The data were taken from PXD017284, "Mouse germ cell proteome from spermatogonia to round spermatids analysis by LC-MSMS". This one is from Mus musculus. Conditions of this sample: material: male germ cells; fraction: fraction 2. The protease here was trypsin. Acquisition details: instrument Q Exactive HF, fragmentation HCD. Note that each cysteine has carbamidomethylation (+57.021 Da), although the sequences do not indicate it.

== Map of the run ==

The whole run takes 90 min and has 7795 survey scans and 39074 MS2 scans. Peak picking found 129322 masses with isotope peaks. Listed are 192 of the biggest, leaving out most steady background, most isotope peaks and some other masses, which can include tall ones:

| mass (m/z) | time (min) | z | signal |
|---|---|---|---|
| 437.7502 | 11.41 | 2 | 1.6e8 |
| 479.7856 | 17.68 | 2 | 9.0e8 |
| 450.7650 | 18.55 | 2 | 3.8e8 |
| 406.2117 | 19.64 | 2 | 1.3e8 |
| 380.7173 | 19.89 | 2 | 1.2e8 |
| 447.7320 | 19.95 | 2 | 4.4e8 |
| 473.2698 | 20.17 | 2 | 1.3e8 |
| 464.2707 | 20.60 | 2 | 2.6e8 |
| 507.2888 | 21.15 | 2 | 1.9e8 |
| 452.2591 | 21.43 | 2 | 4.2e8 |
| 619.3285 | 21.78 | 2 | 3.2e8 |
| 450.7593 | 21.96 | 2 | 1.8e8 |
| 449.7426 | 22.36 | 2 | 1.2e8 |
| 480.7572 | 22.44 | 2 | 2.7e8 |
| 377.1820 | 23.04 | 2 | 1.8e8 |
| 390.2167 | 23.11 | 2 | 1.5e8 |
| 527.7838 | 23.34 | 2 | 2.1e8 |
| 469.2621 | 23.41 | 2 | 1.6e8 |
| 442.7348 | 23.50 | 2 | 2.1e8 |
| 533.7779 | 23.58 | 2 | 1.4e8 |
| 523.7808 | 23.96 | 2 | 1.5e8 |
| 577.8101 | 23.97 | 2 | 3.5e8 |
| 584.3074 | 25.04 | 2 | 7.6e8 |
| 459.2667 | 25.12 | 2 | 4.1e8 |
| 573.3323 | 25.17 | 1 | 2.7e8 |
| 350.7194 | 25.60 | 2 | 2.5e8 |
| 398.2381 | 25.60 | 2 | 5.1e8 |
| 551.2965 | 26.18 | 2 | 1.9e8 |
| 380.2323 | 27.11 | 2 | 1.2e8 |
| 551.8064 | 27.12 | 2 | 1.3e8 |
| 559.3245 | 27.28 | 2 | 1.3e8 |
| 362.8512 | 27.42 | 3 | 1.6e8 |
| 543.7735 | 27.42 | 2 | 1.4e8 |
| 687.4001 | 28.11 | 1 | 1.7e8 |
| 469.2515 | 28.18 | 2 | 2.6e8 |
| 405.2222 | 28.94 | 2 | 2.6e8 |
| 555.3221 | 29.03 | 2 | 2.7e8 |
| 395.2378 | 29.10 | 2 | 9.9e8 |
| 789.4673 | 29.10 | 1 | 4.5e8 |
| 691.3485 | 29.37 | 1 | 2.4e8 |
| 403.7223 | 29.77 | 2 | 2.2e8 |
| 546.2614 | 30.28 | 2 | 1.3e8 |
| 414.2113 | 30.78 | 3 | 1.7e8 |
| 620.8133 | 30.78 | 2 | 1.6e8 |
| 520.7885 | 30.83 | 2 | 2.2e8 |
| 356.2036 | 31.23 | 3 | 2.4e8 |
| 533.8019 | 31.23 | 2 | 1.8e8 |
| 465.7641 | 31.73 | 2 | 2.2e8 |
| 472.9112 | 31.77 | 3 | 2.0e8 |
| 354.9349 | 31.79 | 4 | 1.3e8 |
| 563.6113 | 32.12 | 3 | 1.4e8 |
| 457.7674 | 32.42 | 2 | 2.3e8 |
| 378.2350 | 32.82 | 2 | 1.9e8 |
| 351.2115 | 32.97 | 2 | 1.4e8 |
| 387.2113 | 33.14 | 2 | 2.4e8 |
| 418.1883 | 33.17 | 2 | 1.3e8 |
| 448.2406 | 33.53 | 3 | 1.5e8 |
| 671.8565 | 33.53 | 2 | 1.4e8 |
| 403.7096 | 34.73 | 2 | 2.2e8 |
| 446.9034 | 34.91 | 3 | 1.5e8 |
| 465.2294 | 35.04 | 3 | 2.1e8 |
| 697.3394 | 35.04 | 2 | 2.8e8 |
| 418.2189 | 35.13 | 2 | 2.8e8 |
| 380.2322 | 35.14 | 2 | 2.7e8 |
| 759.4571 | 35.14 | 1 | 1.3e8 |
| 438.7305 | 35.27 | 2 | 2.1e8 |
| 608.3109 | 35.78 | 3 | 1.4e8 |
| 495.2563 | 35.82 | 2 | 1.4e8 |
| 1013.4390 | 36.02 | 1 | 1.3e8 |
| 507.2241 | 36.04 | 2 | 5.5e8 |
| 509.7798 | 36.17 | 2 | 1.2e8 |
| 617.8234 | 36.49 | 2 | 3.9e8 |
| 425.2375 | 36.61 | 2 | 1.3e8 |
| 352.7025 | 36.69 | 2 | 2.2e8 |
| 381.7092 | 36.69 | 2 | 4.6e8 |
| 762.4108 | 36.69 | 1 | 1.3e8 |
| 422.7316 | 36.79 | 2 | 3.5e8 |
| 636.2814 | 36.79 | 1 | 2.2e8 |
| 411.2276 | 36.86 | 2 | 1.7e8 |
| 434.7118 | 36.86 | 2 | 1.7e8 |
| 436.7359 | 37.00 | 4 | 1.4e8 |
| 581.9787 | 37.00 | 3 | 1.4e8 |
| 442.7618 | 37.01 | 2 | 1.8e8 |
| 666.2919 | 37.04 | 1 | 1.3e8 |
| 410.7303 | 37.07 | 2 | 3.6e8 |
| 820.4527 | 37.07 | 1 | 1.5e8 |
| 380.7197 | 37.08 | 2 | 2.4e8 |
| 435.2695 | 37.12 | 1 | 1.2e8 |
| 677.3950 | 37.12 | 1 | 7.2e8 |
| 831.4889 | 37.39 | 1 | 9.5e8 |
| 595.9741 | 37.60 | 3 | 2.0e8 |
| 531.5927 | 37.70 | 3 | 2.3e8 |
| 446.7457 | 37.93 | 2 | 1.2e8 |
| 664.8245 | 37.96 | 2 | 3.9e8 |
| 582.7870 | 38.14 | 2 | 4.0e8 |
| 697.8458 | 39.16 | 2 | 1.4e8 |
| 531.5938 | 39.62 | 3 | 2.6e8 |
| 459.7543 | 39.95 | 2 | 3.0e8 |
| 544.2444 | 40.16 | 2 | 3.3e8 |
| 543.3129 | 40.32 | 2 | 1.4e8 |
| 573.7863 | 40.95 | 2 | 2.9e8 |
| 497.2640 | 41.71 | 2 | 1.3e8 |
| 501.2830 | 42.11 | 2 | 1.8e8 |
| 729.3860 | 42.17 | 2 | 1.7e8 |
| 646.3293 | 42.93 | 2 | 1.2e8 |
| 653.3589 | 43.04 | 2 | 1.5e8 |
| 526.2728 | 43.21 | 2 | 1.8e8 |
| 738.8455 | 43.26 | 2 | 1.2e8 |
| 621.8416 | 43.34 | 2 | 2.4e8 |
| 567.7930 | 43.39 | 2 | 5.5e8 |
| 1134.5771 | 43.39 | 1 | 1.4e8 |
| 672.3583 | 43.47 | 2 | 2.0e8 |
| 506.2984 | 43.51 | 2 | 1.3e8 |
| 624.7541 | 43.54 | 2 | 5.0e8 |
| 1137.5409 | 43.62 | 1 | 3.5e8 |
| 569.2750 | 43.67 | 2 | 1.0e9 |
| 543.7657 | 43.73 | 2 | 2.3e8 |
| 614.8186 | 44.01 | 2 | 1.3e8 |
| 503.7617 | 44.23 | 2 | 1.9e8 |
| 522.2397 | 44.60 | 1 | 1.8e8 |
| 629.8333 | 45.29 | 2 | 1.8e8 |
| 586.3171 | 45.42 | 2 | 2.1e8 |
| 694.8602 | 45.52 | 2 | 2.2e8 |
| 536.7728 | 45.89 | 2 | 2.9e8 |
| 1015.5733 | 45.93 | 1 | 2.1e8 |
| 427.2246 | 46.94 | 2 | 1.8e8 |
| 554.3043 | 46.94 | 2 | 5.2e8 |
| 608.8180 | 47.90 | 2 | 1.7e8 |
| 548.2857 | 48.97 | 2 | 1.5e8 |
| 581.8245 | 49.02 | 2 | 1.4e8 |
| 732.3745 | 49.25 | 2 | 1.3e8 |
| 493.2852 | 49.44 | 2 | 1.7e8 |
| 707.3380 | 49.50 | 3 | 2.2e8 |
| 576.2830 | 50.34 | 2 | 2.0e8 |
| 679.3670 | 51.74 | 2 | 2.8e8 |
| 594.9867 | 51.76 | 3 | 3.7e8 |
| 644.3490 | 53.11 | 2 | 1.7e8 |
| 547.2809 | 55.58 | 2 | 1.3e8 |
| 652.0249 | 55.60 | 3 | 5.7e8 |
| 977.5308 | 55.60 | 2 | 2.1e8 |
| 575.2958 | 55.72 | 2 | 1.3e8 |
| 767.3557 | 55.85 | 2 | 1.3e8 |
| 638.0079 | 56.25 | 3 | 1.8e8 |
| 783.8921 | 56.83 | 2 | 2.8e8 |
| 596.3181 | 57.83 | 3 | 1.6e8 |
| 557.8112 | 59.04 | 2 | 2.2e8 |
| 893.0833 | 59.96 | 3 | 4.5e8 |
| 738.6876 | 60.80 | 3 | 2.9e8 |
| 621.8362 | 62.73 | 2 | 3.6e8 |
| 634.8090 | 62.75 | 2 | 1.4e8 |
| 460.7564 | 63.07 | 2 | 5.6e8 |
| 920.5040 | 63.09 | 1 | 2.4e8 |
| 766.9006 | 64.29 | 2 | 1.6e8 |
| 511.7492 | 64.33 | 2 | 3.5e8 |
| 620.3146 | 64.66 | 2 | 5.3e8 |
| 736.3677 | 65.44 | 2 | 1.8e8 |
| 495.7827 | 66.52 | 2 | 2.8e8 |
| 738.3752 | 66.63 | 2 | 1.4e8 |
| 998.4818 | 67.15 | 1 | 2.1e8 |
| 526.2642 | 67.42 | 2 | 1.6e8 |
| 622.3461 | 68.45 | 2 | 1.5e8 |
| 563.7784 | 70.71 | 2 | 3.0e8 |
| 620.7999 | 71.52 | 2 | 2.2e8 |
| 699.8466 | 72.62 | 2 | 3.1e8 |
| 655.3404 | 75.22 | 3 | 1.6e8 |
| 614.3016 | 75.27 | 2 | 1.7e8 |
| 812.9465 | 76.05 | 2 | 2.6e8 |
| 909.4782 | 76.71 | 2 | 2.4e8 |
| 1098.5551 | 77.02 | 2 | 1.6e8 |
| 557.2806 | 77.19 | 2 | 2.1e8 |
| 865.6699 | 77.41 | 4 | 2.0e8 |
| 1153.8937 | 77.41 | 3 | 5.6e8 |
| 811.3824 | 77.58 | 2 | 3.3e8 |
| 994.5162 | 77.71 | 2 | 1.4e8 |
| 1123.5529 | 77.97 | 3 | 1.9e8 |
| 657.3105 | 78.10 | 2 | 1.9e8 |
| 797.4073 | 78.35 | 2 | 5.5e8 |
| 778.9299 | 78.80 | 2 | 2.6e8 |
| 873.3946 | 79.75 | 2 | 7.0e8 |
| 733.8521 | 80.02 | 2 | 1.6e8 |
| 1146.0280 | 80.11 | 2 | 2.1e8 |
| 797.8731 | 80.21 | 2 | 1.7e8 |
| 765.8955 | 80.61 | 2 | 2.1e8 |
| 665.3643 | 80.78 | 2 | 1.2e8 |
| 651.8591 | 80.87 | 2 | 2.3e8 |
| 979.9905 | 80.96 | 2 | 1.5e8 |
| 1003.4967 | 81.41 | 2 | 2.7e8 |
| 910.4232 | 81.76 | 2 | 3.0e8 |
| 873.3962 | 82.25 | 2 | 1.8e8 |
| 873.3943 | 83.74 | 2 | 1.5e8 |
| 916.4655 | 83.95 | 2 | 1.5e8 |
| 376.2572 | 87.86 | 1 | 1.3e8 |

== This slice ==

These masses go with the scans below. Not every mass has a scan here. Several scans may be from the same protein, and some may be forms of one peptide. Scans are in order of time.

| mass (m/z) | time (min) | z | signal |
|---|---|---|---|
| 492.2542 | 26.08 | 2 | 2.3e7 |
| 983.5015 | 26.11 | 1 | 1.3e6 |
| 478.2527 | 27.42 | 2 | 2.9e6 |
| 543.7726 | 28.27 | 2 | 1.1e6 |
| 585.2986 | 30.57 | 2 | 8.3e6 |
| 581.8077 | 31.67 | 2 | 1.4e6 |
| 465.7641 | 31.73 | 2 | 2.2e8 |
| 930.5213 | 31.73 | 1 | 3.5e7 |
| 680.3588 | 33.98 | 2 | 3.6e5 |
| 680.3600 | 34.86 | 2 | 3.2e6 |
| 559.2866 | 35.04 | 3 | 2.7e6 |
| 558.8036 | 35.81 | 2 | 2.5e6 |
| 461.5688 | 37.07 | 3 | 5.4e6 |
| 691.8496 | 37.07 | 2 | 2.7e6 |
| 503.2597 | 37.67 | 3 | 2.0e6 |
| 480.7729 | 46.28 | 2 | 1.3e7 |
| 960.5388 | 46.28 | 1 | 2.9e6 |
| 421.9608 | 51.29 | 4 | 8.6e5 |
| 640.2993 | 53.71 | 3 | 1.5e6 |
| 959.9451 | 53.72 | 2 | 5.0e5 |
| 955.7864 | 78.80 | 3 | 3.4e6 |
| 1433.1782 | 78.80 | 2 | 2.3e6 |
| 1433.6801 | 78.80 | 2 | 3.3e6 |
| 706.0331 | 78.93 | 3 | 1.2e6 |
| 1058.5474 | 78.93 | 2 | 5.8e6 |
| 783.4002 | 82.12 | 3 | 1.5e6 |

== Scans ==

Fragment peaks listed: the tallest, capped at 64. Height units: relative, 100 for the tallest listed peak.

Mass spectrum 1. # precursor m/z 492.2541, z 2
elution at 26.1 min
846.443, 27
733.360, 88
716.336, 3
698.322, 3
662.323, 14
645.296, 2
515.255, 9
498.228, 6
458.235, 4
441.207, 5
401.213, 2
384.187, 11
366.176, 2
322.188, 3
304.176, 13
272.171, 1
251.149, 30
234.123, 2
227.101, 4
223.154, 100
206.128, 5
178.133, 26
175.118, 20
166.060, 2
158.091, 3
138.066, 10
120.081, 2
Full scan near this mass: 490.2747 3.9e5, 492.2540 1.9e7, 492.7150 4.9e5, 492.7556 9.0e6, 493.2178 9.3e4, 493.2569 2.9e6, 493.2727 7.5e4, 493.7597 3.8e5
ID: HIAFGGPER
Assignment confidence: 0.99
Matched peaks: 175.118 is y1, 401.213 is y3, 458.235 is y4, 515.255 is y5, 662.323 is y6, 733.360 is y7, 846.443 is y8, 251.149 is b2, 322.188 is b3, 158.091 is y1-NH3, 384.187 is y3-NH3, 441.207 is y4-NH3, 498.228 is y5-NH3, 645.296 is y6-NH3, 716.336 is y7-NH3, 304.176 is b3-H2O, 223.154 is a2, 227.101 is internal PE, 120.081 is immonium F

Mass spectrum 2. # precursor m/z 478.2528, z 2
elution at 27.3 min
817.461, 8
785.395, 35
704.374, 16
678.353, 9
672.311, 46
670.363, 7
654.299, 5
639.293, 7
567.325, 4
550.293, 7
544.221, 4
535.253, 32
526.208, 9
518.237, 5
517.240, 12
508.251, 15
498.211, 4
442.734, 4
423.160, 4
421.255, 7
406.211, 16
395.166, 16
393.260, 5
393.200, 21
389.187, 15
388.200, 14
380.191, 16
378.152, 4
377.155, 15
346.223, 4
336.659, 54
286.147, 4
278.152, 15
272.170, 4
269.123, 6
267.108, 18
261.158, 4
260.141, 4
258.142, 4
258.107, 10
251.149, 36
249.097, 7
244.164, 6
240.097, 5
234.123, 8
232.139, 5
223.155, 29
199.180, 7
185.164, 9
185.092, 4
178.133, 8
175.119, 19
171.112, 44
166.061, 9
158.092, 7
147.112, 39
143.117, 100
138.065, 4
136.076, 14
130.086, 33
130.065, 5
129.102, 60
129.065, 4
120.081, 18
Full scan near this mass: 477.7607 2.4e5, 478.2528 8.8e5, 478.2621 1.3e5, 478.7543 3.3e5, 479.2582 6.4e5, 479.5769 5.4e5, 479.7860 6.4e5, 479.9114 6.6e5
ID: AVLHEQMK
Assignment confidence: 0.99
Matched peaks: 147.112 is y1, 278.152 is y2, 406.211 is y3, 535.253 is y4, 672.311 is y5, 336.659 is y5(2+), 785.395 is y6, 393.200 is y6(2+), 442.734 is y7(2+), 171.112 is b2, 421.255 is b4, 550.293 is b5, 678.353 is b6, 129.102 is y1-H2O, 130.086 is y1-NH3, 260.141 is y2-H2O, 388.200 is y3-H2O, 389.187 is y3-NH3, 517.240 is y4-H2O, 654.299 is y5-H2O, 143.117 is a2, 393.260 is a4, 223.155 is internal LH-CO, 240.097 is internal EQ-H2O, 249.097 is internal HE-H2O, 251.149 is internal LH, 258.107 is internal EQ, 267.108 is internal HE, 377.155 is internal HEQ-H2O, 380.191 is internal LHE, 395.166 is internal HEQ, 508.251 is internal LHEQ, 526.208 is internal HEQM

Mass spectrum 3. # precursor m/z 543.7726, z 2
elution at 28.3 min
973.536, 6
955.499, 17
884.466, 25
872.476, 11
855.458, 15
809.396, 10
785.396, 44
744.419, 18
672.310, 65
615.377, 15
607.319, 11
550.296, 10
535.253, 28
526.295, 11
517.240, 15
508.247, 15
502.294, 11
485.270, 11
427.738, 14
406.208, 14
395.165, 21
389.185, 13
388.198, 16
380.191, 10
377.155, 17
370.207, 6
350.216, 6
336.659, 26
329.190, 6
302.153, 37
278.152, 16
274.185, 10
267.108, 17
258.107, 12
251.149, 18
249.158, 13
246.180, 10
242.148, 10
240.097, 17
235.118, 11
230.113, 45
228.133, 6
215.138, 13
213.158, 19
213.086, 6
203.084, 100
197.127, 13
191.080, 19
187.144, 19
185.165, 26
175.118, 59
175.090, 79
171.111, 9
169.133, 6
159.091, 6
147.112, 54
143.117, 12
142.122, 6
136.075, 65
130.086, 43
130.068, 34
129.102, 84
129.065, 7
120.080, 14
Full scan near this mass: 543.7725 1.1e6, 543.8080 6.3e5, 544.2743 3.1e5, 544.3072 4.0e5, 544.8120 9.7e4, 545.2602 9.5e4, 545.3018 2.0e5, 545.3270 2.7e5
Compared with scan 2, this peptide measures about 131.04 Da heavier. The peaks in common include that scan's y1, y2, y3, y4, y5, y5(2+) and y6. Shifted by that mass: that scan's b2 to 302.153 (b3 here), b6 to 809.396 (b7 here).
ID: MAVLHEQMK
Assignment confidence: 0.99
Matched peaks: 147.112 is y1, 278.152 is y2, 406.208 is y3, 535.253 is y4, 672.310 is y5, 336.659 is y5(2+), 785.396 is y6, 884.466 is y7, 955.499 is y8, 203.084 is b2, 302.153 is b3, 809.396 is b7, 129.102 is y1-H2O, 130.086 is y1-NH3, 388.198 is y3-H2O, 389.185 is y3-NH3, 517.240 is y4-H2O, 175.090 is a2, 143.117 is internal AV-CO, 171.111 is internal AV, 185.165 is internal VL-CO, 213.158 is internal VL, 230.113 is internal EQ-CO, 240.097 is internal EQ-H2O, 251.149 is internal LH, 258.107 is internal EQ, 267.108 is internal HE, 350.216 is internal VLH, 377.155 is internal HEQ-H2O, 380.191 is internal LHE, 395.165 is internal HEQ, 508.247 is internal LHEQ
Likely interfering peptide: LTQELQQVK (2+, m/z 543.81): 215.138 is b2, 246.180 is y2, 502.294 is y4, 615.377 is y5, 744.419 is y6, 872.476 is y7

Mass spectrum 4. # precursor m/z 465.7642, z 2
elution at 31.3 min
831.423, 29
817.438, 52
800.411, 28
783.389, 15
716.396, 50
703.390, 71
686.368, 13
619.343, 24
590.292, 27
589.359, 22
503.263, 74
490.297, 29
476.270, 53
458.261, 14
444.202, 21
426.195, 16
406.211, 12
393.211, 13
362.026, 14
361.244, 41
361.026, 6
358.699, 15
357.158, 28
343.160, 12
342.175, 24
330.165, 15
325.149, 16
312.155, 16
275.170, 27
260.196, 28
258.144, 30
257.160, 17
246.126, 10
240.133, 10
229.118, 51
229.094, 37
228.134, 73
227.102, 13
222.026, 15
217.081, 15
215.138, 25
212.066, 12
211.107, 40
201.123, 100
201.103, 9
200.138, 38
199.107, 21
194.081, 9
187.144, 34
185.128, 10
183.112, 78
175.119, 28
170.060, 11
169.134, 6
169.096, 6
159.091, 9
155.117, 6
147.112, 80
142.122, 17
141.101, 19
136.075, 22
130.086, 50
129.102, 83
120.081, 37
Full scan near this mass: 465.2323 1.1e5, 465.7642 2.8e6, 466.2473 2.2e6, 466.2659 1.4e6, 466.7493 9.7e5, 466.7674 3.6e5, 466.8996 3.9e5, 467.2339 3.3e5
ID: LNNIDTLK
Assignment confidence: 0.99
Matched peaks: 147.112 is y1, 260.196 is y2, 361.244 is y3, 476.270 is y4, 589.359 is y5, 703.390 is y6, 817.438 is y7, 228.134 is b2, 342.175 is b3, 129.102 is y1-H2O, 130.086 is y1-NH3, 458.261 is y4-H2O, 686.368 is y6-NH3, 800.411 is y7-NH3, 211.107 is b2-NH3, 325.149 is b3-NH3, 200.138 is a2, 312.155 is internal IDT-H2O, 330.165 is internal IDT, 343.160 is internal NID

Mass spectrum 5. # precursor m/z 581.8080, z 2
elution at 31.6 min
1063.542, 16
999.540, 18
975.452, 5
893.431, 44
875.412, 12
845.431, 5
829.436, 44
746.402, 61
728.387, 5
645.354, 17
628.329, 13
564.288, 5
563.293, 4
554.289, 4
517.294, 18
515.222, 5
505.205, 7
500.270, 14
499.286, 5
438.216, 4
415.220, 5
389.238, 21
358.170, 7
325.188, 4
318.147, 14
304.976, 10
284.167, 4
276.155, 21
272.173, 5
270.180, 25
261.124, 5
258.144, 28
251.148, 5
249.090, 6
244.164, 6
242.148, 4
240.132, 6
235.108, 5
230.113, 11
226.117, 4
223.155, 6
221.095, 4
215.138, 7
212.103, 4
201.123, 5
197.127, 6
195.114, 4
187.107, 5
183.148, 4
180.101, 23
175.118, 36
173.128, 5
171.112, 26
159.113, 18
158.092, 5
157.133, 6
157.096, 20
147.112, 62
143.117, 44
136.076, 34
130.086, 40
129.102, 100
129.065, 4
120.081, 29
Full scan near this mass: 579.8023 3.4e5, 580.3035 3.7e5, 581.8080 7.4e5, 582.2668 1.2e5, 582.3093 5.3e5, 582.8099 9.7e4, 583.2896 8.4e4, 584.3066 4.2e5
ID: VGIM[Oxidation]TQQLEK
Assignment confidence: 0.99
Matched peaks: 147.112 is y1, 276.155 is y2, 389.238 is y3, 517.294 is y4, 645.354 is y5, 746.402 is y6, 893.431 is y7, 1063.542 is y9, 157.096 is b2, 270.180 is b3, 130.086 is y1-NH3, 258.144 is y2-H2O, 499.286 is y4-H2O, 500.270 is y4-NH3, 628.329 is y5-NH3, 728.387 is y6-H2O, 829.436 is y7-CH4SO, 438.216 is y7-H2O(2+), 999.540 is y9-CH4SO, 129.102 is a2, 143.117 is internal GI-CO, 171.112 is internal GI, 212.103 is internal TQ-H2O, 221.095 is internal M[Oxidation]T-CO, 230.113 is internal TQ, 242.148 is internal QL, 249.090 is internal M[Oxidation]T, 261.124 is internal IM[Oxidation], 318.147 is internal GIM[Oxidation], 358.170 is internal TQQ, 505.205 is internal M[Oxidation]TQQ

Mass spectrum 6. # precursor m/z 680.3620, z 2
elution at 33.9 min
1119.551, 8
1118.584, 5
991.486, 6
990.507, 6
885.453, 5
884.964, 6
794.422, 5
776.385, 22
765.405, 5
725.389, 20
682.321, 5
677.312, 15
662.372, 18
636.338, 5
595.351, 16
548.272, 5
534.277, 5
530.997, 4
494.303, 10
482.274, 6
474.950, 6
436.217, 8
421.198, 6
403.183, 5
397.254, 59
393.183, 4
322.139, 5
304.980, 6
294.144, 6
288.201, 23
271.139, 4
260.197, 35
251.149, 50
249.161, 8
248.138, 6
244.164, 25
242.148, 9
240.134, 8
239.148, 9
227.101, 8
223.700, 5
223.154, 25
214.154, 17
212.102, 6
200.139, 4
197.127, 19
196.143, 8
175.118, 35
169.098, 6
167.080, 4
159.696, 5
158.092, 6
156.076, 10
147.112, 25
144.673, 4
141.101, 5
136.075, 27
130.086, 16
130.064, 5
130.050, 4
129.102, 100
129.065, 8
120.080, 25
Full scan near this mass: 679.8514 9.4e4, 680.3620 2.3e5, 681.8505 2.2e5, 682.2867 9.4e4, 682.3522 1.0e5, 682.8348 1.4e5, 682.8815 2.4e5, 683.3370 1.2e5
ID: QIQTLVQ[Deamidated]GTNTR
Assignment confidence: 0.70
Runners-up: QIQTLVQGTN[Deamidated]TR [0.10]
Matched peaks (best match): 175.118 is y1, 548.272 is y5, 677.312 is y6, 776.385 is y7, 990.507 is y9, 1118.584 is y10, 242.148 is b2, 158.092 is y1-NH3, 794.422 is b7-H2O, 214.154 is a2

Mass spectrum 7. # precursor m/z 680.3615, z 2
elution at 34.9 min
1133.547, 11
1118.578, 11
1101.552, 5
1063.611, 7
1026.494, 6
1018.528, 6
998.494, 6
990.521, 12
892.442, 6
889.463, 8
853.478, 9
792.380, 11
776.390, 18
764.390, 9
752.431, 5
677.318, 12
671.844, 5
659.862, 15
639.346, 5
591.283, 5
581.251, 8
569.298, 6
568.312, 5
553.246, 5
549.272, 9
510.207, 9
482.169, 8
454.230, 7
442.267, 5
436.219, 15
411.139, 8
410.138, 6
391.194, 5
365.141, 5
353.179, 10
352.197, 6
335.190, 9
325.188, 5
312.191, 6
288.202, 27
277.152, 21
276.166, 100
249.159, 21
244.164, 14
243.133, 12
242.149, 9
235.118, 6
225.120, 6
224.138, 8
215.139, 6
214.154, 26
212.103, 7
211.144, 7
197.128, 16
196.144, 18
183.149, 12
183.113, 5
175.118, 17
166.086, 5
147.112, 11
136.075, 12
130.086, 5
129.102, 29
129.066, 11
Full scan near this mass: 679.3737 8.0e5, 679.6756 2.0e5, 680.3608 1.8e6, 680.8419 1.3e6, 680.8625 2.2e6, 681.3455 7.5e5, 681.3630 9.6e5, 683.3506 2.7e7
ID: QIQTLVQGTN[Deamidated]TR
Assignment confidence: 0.99
Matched peaks: 175.118 is y1, 276.166 is y2, 391.194 is y3, 677.318 is y6, 776.390 is y7, 889.463 is y8, 990.521 is y9, 1118.578 is y10, 242.149 is b2, 1101.552 is y10-NH3, 224.138 is b2-H2O, 225.120 is b2-NH3, 352.197 is b3-H2O, 353.179 is b3-NH3, 454.230 is b4-NH3, 214.154 is a2, 671.844 is precursor-NH3(2+), 442.267 is internal QTLV

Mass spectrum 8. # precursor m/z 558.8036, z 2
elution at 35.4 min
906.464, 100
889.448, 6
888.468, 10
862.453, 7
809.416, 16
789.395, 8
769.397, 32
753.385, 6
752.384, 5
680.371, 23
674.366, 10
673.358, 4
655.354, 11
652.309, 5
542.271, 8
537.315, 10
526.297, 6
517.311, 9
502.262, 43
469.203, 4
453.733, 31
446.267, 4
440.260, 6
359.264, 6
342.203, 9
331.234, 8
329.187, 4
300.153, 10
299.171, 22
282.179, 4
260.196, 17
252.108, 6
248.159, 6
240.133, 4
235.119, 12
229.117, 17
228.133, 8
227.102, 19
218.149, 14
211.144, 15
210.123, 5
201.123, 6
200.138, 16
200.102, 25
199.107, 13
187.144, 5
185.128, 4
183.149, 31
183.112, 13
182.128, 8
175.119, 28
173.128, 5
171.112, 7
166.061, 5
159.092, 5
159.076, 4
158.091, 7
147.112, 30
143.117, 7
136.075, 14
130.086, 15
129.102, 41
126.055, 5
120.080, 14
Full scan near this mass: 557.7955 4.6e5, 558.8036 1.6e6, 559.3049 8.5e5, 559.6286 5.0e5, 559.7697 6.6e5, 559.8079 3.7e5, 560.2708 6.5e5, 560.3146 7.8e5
ID: LPPEYAATVR
Assignment confidence: 0.99
Matched peaks: 175.119 is y1, 446.267 is y4, 517.311 is y5, 680.371 is y6, 809.416 is y7, 906.464 is y8, 453.733 is y8(2+), 502.262 is y9(2+), 211.144 is b2, 158.091 is y1-NH3, 888.468 is y8-H2O, 889.448 is y8-NH3, 183.149 is a2, 136.075 is immonium Y

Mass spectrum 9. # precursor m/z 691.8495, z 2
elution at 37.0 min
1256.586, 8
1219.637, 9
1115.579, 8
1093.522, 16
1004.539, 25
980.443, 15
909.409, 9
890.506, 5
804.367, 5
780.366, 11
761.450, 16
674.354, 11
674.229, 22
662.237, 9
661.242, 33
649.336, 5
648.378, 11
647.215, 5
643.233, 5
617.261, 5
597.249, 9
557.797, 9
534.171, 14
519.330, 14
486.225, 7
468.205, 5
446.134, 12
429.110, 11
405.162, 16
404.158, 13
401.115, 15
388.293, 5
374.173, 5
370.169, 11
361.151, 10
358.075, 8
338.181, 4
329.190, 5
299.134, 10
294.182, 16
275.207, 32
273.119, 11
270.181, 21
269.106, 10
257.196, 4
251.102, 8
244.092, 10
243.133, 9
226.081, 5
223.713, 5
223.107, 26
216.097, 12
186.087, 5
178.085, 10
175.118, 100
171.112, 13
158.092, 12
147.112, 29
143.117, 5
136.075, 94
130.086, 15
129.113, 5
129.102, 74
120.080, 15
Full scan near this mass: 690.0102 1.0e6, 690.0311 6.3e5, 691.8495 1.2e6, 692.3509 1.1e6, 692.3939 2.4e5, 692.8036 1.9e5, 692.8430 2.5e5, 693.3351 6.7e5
ID: YSQNELEMIKK
Assignment confidence: 0.99
Matched peaks: 147.112 is y1, 275.207 is y2, 388.293 is y3, 519.330 is y4, 648.378 is y5, 761.450 is y6, 890.506 is y7, 1004.539 is y8, 1219.637 is y10, 251.102 is b2, 129.102 is y1-H2O, 130.086 is y1-NH3, 257.196 is y2-H2O, 1115.579 is y9-NH3, 557.797 is y9-H2O(2+), 361.151 is b3-H2O, 223.107 is a2, 374.173 is internal LEM, 136.075 is immonium Y

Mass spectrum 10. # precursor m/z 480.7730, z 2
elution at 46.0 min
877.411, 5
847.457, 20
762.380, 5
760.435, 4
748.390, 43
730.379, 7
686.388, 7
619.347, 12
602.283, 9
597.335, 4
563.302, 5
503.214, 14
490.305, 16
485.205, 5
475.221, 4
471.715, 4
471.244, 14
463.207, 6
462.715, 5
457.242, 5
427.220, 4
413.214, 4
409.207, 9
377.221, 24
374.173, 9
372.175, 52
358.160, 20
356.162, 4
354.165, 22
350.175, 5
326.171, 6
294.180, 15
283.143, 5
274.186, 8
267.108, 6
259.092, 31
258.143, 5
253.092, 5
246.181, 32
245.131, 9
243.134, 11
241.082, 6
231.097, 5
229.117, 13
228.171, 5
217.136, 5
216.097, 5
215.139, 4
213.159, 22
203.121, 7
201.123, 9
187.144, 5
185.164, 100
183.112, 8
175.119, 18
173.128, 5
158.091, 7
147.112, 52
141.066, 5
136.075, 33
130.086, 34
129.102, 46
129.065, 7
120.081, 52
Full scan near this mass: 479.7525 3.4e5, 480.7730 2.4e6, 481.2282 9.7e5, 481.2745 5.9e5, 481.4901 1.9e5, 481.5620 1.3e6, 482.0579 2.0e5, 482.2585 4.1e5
ID: IVEELMVK
Assignment confidence: 0.99
Matched peaks: 147.112 is y1, 246.181 is y2, 377.221 is y3, 490.305 is y4, 619.347 is y5, 748.390 is y6, 847.457 is y7, 213.159 is b2, 471.244 is b4, 129.102 is y1-H2O, 130.086 is y1-NH3, 228.171 is y2-H2O, 730.379 is y6-H2O, 185.164 is a2, 201.123 is internal VE-CO, 215.139 is internal EL-CO, 217.136 is internal LM-CO, 229.117 is internal VE, 231.097 is internal EE-CO, 241.082 is internal EE-H2O, 243.134 is internal EL, 245.131 is internal LM, 259.092 is internal EE, 354.165 is internal EEL-H2O, 356.162 is internal ELM-H2O, 358.160 is internal VEE, 372.175 is internal EEL, 374.173 is internal ELM, 503.214 is internal EELM

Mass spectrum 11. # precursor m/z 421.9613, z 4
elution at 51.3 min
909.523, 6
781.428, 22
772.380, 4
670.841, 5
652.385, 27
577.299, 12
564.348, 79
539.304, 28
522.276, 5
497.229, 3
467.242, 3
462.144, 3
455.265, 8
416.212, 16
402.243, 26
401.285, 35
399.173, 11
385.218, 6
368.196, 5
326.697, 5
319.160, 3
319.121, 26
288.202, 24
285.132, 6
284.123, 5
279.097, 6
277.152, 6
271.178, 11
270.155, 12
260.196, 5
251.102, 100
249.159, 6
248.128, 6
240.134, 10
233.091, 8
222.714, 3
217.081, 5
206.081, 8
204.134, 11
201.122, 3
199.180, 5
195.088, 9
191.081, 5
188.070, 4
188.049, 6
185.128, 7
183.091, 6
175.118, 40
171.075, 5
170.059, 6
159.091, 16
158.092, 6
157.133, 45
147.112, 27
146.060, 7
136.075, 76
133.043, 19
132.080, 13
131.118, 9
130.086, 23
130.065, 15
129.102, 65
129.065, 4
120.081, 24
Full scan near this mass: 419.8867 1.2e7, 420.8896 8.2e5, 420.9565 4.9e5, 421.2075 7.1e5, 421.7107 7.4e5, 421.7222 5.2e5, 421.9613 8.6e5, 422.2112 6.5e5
ID: ALCWDEKELHNLR with an M+1 precursor
Assignment confidence: 0.99
Matched peaks: 175.118 is y1, 288.202 is y2, 402.243 is y3, 539.304 is y4, 270.155 is y4(2+), 652.385 is y5, 326.697 is y5(2+), 781.428 is y6, 909.523 is y7, 455.265 is y7(2+), 577.299 is y9(2+), 185.128 is b2, 158.092 is y1-NH3, 271.178 is y2-NH3, 385.218 is y3-NH3, 522.276 is y4-NH3, 157.133 is a2, 462.144 is internal CWD, 133.043 is immonium C(cam), 159.091 is immonium W

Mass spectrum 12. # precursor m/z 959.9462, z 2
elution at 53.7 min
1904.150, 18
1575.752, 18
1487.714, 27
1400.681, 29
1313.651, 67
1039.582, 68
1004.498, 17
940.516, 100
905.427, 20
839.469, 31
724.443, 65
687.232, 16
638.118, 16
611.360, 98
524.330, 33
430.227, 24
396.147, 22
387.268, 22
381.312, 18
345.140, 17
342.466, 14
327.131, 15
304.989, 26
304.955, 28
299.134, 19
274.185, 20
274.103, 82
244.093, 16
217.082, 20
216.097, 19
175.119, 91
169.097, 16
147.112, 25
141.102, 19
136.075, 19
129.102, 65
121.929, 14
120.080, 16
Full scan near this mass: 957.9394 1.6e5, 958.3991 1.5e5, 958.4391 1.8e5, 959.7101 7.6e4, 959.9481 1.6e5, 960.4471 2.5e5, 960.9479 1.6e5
ID: TDGASSSNCVTDISHLVR
Assignment confidence: 0.99
Matched peaks: 175.119 is y1, 274.185 is y2, 387.268 is y3, 524.330 is y4, 611.360 is y5, 724.443 is y6, 839.469 is y7, 940.516 is y8, 1039.582 is y9, 1313.651 is y11, 1400.681 is y12, 1487.714 is y13, 217.082 is b2, 274.103 is b3, 345.140 is b4, 327.131 is b4-H2O, 216.097 is internal GAS, 244.093 is internal DGA

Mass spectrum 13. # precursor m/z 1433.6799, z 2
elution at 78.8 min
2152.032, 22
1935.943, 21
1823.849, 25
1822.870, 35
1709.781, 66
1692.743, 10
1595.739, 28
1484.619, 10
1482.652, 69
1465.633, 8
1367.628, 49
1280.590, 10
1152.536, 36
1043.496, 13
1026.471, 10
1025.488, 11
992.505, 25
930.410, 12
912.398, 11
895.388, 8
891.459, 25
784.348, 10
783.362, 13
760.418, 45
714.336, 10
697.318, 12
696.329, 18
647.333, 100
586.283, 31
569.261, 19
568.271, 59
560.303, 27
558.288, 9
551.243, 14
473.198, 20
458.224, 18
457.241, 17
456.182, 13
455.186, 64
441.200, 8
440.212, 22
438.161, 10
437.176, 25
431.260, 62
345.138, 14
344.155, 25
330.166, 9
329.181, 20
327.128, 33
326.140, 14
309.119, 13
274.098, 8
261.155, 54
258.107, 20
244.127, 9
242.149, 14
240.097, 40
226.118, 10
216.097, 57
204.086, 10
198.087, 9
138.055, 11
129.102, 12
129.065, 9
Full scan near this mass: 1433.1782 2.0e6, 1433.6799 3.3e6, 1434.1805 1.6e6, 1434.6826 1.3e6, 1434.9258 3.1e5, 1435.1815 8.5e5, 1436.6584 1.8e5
ID: EQSQLQSELLNIDSQCTMLSEGINK with an M+1 precursor
Assignment confidence: 0.99
Matched peaks: 261.155 is y2, 431.260 is y4, 560.303 is y5, 647.333 is y6, 760.418 is y7, 891.459 is y8, 992.505 is y9, 1152.536 is y10, 1280.590 is y11, 1367.628 is y12, 1482.652 is y13, 1595.739 is y14, 1709.781 is y15, 1822.870 is y16, 1935.943 is y17, 2152.032 is y19, 258.107 is b2, 345.138 is b3, 473.198 is b4, 586.283 is b5, 714.336 is b6, 930.410 is b8, 1043.496 is b9, 129.102 is y1-H2O, 244.127 is y2-NH3, 1465.633 is y13-NH3, 1692.743 is y15-NH3, 240.097 is b2-H2O, 327.128 is b3-H2O, 455.186 is b4-H2O, 568.271 is b5-H2O, 569.261 is b5-NH3, 696.329 is b6-H2O, 697.318 is b6-NH3, 783.362 is b7-H2O, 784.348 is b7-NH3, 912.398 is b8-H2O, 1025.488 is b9-H2O, 1026.471 is b9-NH3, 558.288 is a5, 198.087 is internal QS-H2O, 216.097 is internal QS, 242.149 is internal QL, 329.181 is internal SQL, 330.166 is internal SEL, 344.155 is internal QSQ, 457.241 is internal QSQL, 458.224 is internal LQSE

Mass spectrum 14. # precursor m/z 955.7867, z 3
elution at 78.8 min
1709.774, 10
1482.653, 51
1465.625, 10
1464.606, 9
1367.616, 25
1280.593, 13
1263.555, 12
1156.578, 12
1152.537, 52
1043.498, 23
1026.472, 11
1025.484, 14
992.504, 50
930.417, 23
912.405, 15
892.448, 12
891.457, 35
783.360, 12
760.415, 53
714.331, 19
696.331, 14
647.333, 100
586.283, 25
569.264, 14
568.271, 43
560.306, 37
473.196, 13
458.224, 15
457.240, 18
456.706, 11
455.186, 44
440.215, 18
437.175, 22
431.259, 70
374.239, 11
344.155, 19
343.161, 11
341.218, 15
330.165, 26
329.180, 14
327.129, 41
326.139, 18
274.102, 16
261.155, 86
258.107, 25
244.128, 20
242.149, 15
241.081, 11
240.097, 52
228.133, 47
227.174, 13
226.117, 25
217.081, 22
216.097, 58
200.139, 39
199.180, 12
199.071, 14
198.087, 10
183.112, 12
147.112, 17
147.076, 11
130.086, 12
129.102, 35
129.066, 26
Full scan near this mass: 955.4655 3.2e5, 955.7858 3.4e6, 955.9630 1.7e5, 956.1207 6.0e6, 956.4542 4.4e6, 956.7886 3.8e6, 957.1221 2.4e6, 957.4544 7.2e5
ID: EQSQLQSELLNIDSQCTMLSEGINK
Assignment confidence: 0.99
Matched peaks: 147.112 is y1, 261.155 is y2, 374.239 is y3, 431.259 is y4, 560.306 is y5, 647.333 is y6, 760.415 is y7, 891.457 is y8, 992.504 is y9, 1152.537 is y10, 1280.593 is y11, 1367.616 is y12, 1482.653 is y13, 1709.774 is y15, 258.107 is b2, 473.196 is b4, 586.283 is b5, 714.331 is b6, 930.417 is b8, 1043.498 is b9, 1156.578 is b10, 129.102 is y1-H2O, 130.086 is y1-NH3, 244.128 is y2-NH3, 1263.555 is y11-NH3, 1465.625 is y13-NH3, 240.097 is b2-H2O, 241.081 is b2-NH3, 327.129 is b3-H2O, 455.186 is b4-H2O, 568.271 is b5-H2O, 696.331 is b6-H2O, 783.360 is b7-H2O, 912.405 is b8-H2O, 1025.484 is b9-H2O, 1026.472 is b9-NH3, 198.087 is internal QS-H2O, 199.071 is internal SE-H2O, 199.180 is internal LL-CO, 200.139 is internal LN-CO, 216.097 is internal QS, 217.081 is internal SE, 227.174 is internal LL, 228.133 is internal LN, 242.149 is internal QL, 274.102 is internal SEG, 329.180 is internal SQL, 330.165 is internal SEL, 341.218 is internal LLN, 343.161 is internal NID, 344.155 is internal QSQ, 457.240 is internal QSQL, 458.224 is internal LQSE

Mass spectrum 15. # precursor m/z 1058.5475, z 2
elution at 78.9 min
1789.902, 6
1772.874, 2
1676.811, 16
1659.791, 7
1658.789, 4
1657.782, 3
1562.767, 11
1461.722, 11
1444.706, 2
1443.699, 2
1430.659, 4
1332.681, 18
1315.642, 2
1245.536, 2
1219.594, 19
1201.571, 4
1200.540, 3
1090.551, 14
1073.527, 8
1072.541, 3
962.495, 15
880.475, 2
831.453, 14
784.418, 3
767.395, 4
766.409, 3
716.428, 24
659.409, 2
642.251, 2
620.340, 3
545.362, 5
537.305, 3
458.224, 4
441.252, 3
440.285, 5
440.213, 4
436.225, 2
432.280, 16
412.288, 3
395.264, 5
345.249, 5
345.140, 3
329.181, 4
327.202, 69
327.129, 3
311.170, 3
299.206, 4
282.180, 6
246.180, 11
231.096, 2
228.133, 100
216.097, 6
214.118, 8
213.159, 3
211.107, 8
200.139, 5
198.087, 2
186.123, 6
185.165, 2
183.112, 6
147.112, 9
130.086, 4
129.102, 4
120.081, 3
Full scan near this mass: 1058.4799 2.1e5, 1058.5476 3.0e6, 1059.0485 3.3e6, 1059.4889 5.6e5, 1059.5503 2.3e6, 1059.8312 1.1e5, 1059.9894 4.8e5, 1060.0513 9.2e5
ID: INVLNTELEQMDGNLSVVK
Assignment confidence: 0.99
Matched peaks: 147.112 is y1, 246.180 is y2, 345.249 is y3, 432.280 is y4, 545.362 is y5, 659.409 is y6, 716.428 is y7, 831.453 is y8, 962.495 is y9, 1090.551 is y10, 1219.594 is y11, 1332.681 is y12, 1461.722 is y13, 1562.767 is y14, 1676.811 is y15, 1789.902 is y16, 228.133 is b2, 327.202 is b3, 440.285 is b4, 784.418 is b7, 129.102 is y1-H2O, 130.086 is y1-NH3, 1072.541 is y10-H2O, 1073.527 is y10-NH3, 1315.642 is y12-NH3, 1443.699 is y13-H2O, 1444.706 is y13-NH3, 1658.789 is y15-H2O, 1659.791 is y15-NH3, 1772.874 is y16-NH3, 211.107 is b2-NH3, 537.305 is b5-NH3, 766.409 is b7-H2O, 767.395 is b7-NH3, 880.475 is b8-NH3, 200.139 is a2, 299.206 is a3, 412.288 is a4, 185.165 is internal VL-CO, 186.123 is internal NV-CO, 198.087 is internal NT-H2O, 213.159 is internal VL, 214.118 is internal NV, 216.097 is internal NT, 231.096 is internal TE, 311.170 is internal LNT-H2O, 327.129 is internal NTE-H2O, 329.181 is internal LNT, 345.140 is internal NTE, 458.224 is internal LNTE

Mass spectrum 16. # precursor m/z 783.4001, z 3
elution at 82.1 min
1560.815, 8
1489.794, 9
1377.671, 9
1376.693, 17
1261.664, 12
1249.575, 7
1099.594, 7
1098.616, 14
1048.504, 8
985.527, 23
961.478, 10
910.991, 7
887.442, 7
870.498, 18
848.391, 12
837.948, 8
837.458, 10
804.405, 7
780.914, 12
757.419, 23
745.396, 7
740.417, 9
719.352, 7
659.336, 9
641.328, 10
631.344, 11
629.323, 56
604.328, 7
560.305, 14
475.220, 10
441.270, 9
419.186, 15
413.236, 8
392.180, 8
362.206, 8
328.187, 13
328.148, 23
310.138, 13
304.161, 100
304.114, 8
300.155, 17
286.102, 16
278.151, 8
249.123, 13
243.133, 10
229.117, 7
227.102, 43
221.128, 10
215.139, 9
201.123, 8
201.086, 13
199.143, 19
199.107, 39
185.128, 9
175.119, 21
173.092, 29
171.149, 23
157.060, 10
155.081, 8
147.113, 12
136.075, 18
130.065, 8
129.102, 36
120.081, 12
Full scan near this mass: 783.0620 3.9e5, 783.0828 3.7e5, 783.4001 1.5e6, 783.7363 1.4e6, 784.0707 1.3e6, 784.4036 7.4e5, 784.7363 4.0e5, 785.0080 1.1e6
ID: AEPETFLALDYLDIKPIN[Deamidated]ER
Assignment confidence: 0.99
Matched peaks: 175.119 is y1, 304.161 is y2, 419.186 is y3, 629.323 is y5, 757.419 is y6, 870.498 is y7, 985.527 is y8, 1098.616 is y9, 1261.664 is y10, 631.344 is y10(2+), 1376.693 is y11, 1489.794 is y12, 745.396 is y12(2+), 1560.815 is y13, 780.914 is y13(2+), 837.458 is y14(2+), 910.991 is y15(2+), 201.086 is b2, 173.092 is a2, 185.128 is internal LA, 199.107 is internal EP-CO, 201.123 is internal LD-CO, 221.128 is internal TF-CO, 227.102 is internal EP, 229.117 is internal LD, 249.123 is internal TF, 300.155 is internal ALD, 310.138 is internal PET-H2O, 328.148 is internal PET, 362.206 is internal TFL, 392.180 is internal LDY, 413.236 is internal LALD, 475.220 is internal PETF, 659.336 is internal PETFLA, 120.081 is immonium F, 136.075 is immonium Y

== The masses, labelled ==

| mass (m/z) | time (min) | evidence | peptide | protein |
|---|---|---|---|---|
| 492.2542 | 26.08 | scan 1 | HIAFGGPER | Smc1b |
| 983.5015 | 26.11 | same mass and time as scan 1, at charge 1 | HIAFGGPER | Smc1b |
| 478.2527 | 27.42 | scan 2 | AVLHEQMK | Nasp |
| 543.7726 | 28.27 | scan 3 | MAVLHEQMK | Nasp |
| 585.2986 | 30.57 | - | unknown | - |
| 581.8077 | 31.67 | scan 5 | VGIM[Oxidation]TQQLEK | Smc1b |
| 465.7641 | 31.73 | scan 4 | LNNIDTLK | Smc1b |
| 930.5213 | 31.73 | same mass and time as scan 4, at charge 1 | LNNIDTLK | Smc1b |
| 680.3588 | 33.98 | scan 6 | QIQTLVQ[Deamidated]GTNTR (uncertain) | Smc1b, if the peptide is right |
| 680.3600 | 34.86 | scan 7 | QIQTLVQGTN[Deamidated]TR | Smc1b |
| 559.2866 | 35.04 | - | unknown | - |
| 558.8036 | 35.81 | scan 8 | LPPEYAATVR | Taf7 |
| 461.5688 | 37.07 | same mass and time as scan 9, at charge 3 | YSQNELEMIKK | Smc1b |
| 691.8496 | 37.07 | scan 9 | YSQNELEMIKK | Smc1b |
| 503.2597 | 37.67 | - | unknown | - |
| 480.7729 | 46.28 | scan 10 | IVEELMVK | Smc1b |
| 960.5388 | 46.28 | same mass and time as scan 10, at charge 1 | IVEELMVK | Smc1b |
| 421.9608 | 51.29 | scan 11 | ALCWDEKELHNLR with an M+1 precursor | Smc1b |
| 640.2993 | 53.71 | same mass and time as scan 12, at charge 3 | TDGASSSNCVTDISHLVR | Nasp |
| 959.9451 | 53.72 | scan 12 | TDGASSSNCVTDISHLVR | Nasp |
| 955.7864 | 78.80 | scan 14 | EQSQLQSELLNIDSQCTMLSEGINK | Smc1b |
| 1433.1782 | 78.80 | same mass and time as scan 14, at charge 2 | EQSQLQSELLNIDSQCTMLSEGINK | Smc1b |
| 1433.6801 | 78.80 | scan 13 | EQSQLQSELLNIDSQCTMLSEGINK with an M+1 precursor | Smc1b |
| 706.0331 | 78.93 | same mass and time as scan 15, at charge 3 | INVLNTELEQMDGNLSVVK | Smc1b |
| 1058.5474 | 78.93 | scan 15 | INVLNTELEQMDGNLSVVK | Smc1b |
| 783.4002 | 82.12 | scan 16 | AEPETFLALDYLDIKPIN[Deamidated]ER | Smc1b |

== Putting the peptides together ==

- Scans 1, 4, 5, 7, 9, 10, 11, 13, 14, 15 and 16: 10 peptides of Structural maintenance of chromosomes protein 1B (Smc1b, Q920F6). These scans cover residues 235-253, 386-395, 565-584, 627-635, 663-675, 700-711, 714-724, 733-757, 832-839 and 862-869 of its 1248 residues. Scan 6 may belong here too.
- Scans 2, 3 and 12: 3 peptides of Nuclear autoantigenic sperm protein (Nasp, Q99MD9). These scans cover residues 604-612 and 686-703 of its 773 residues.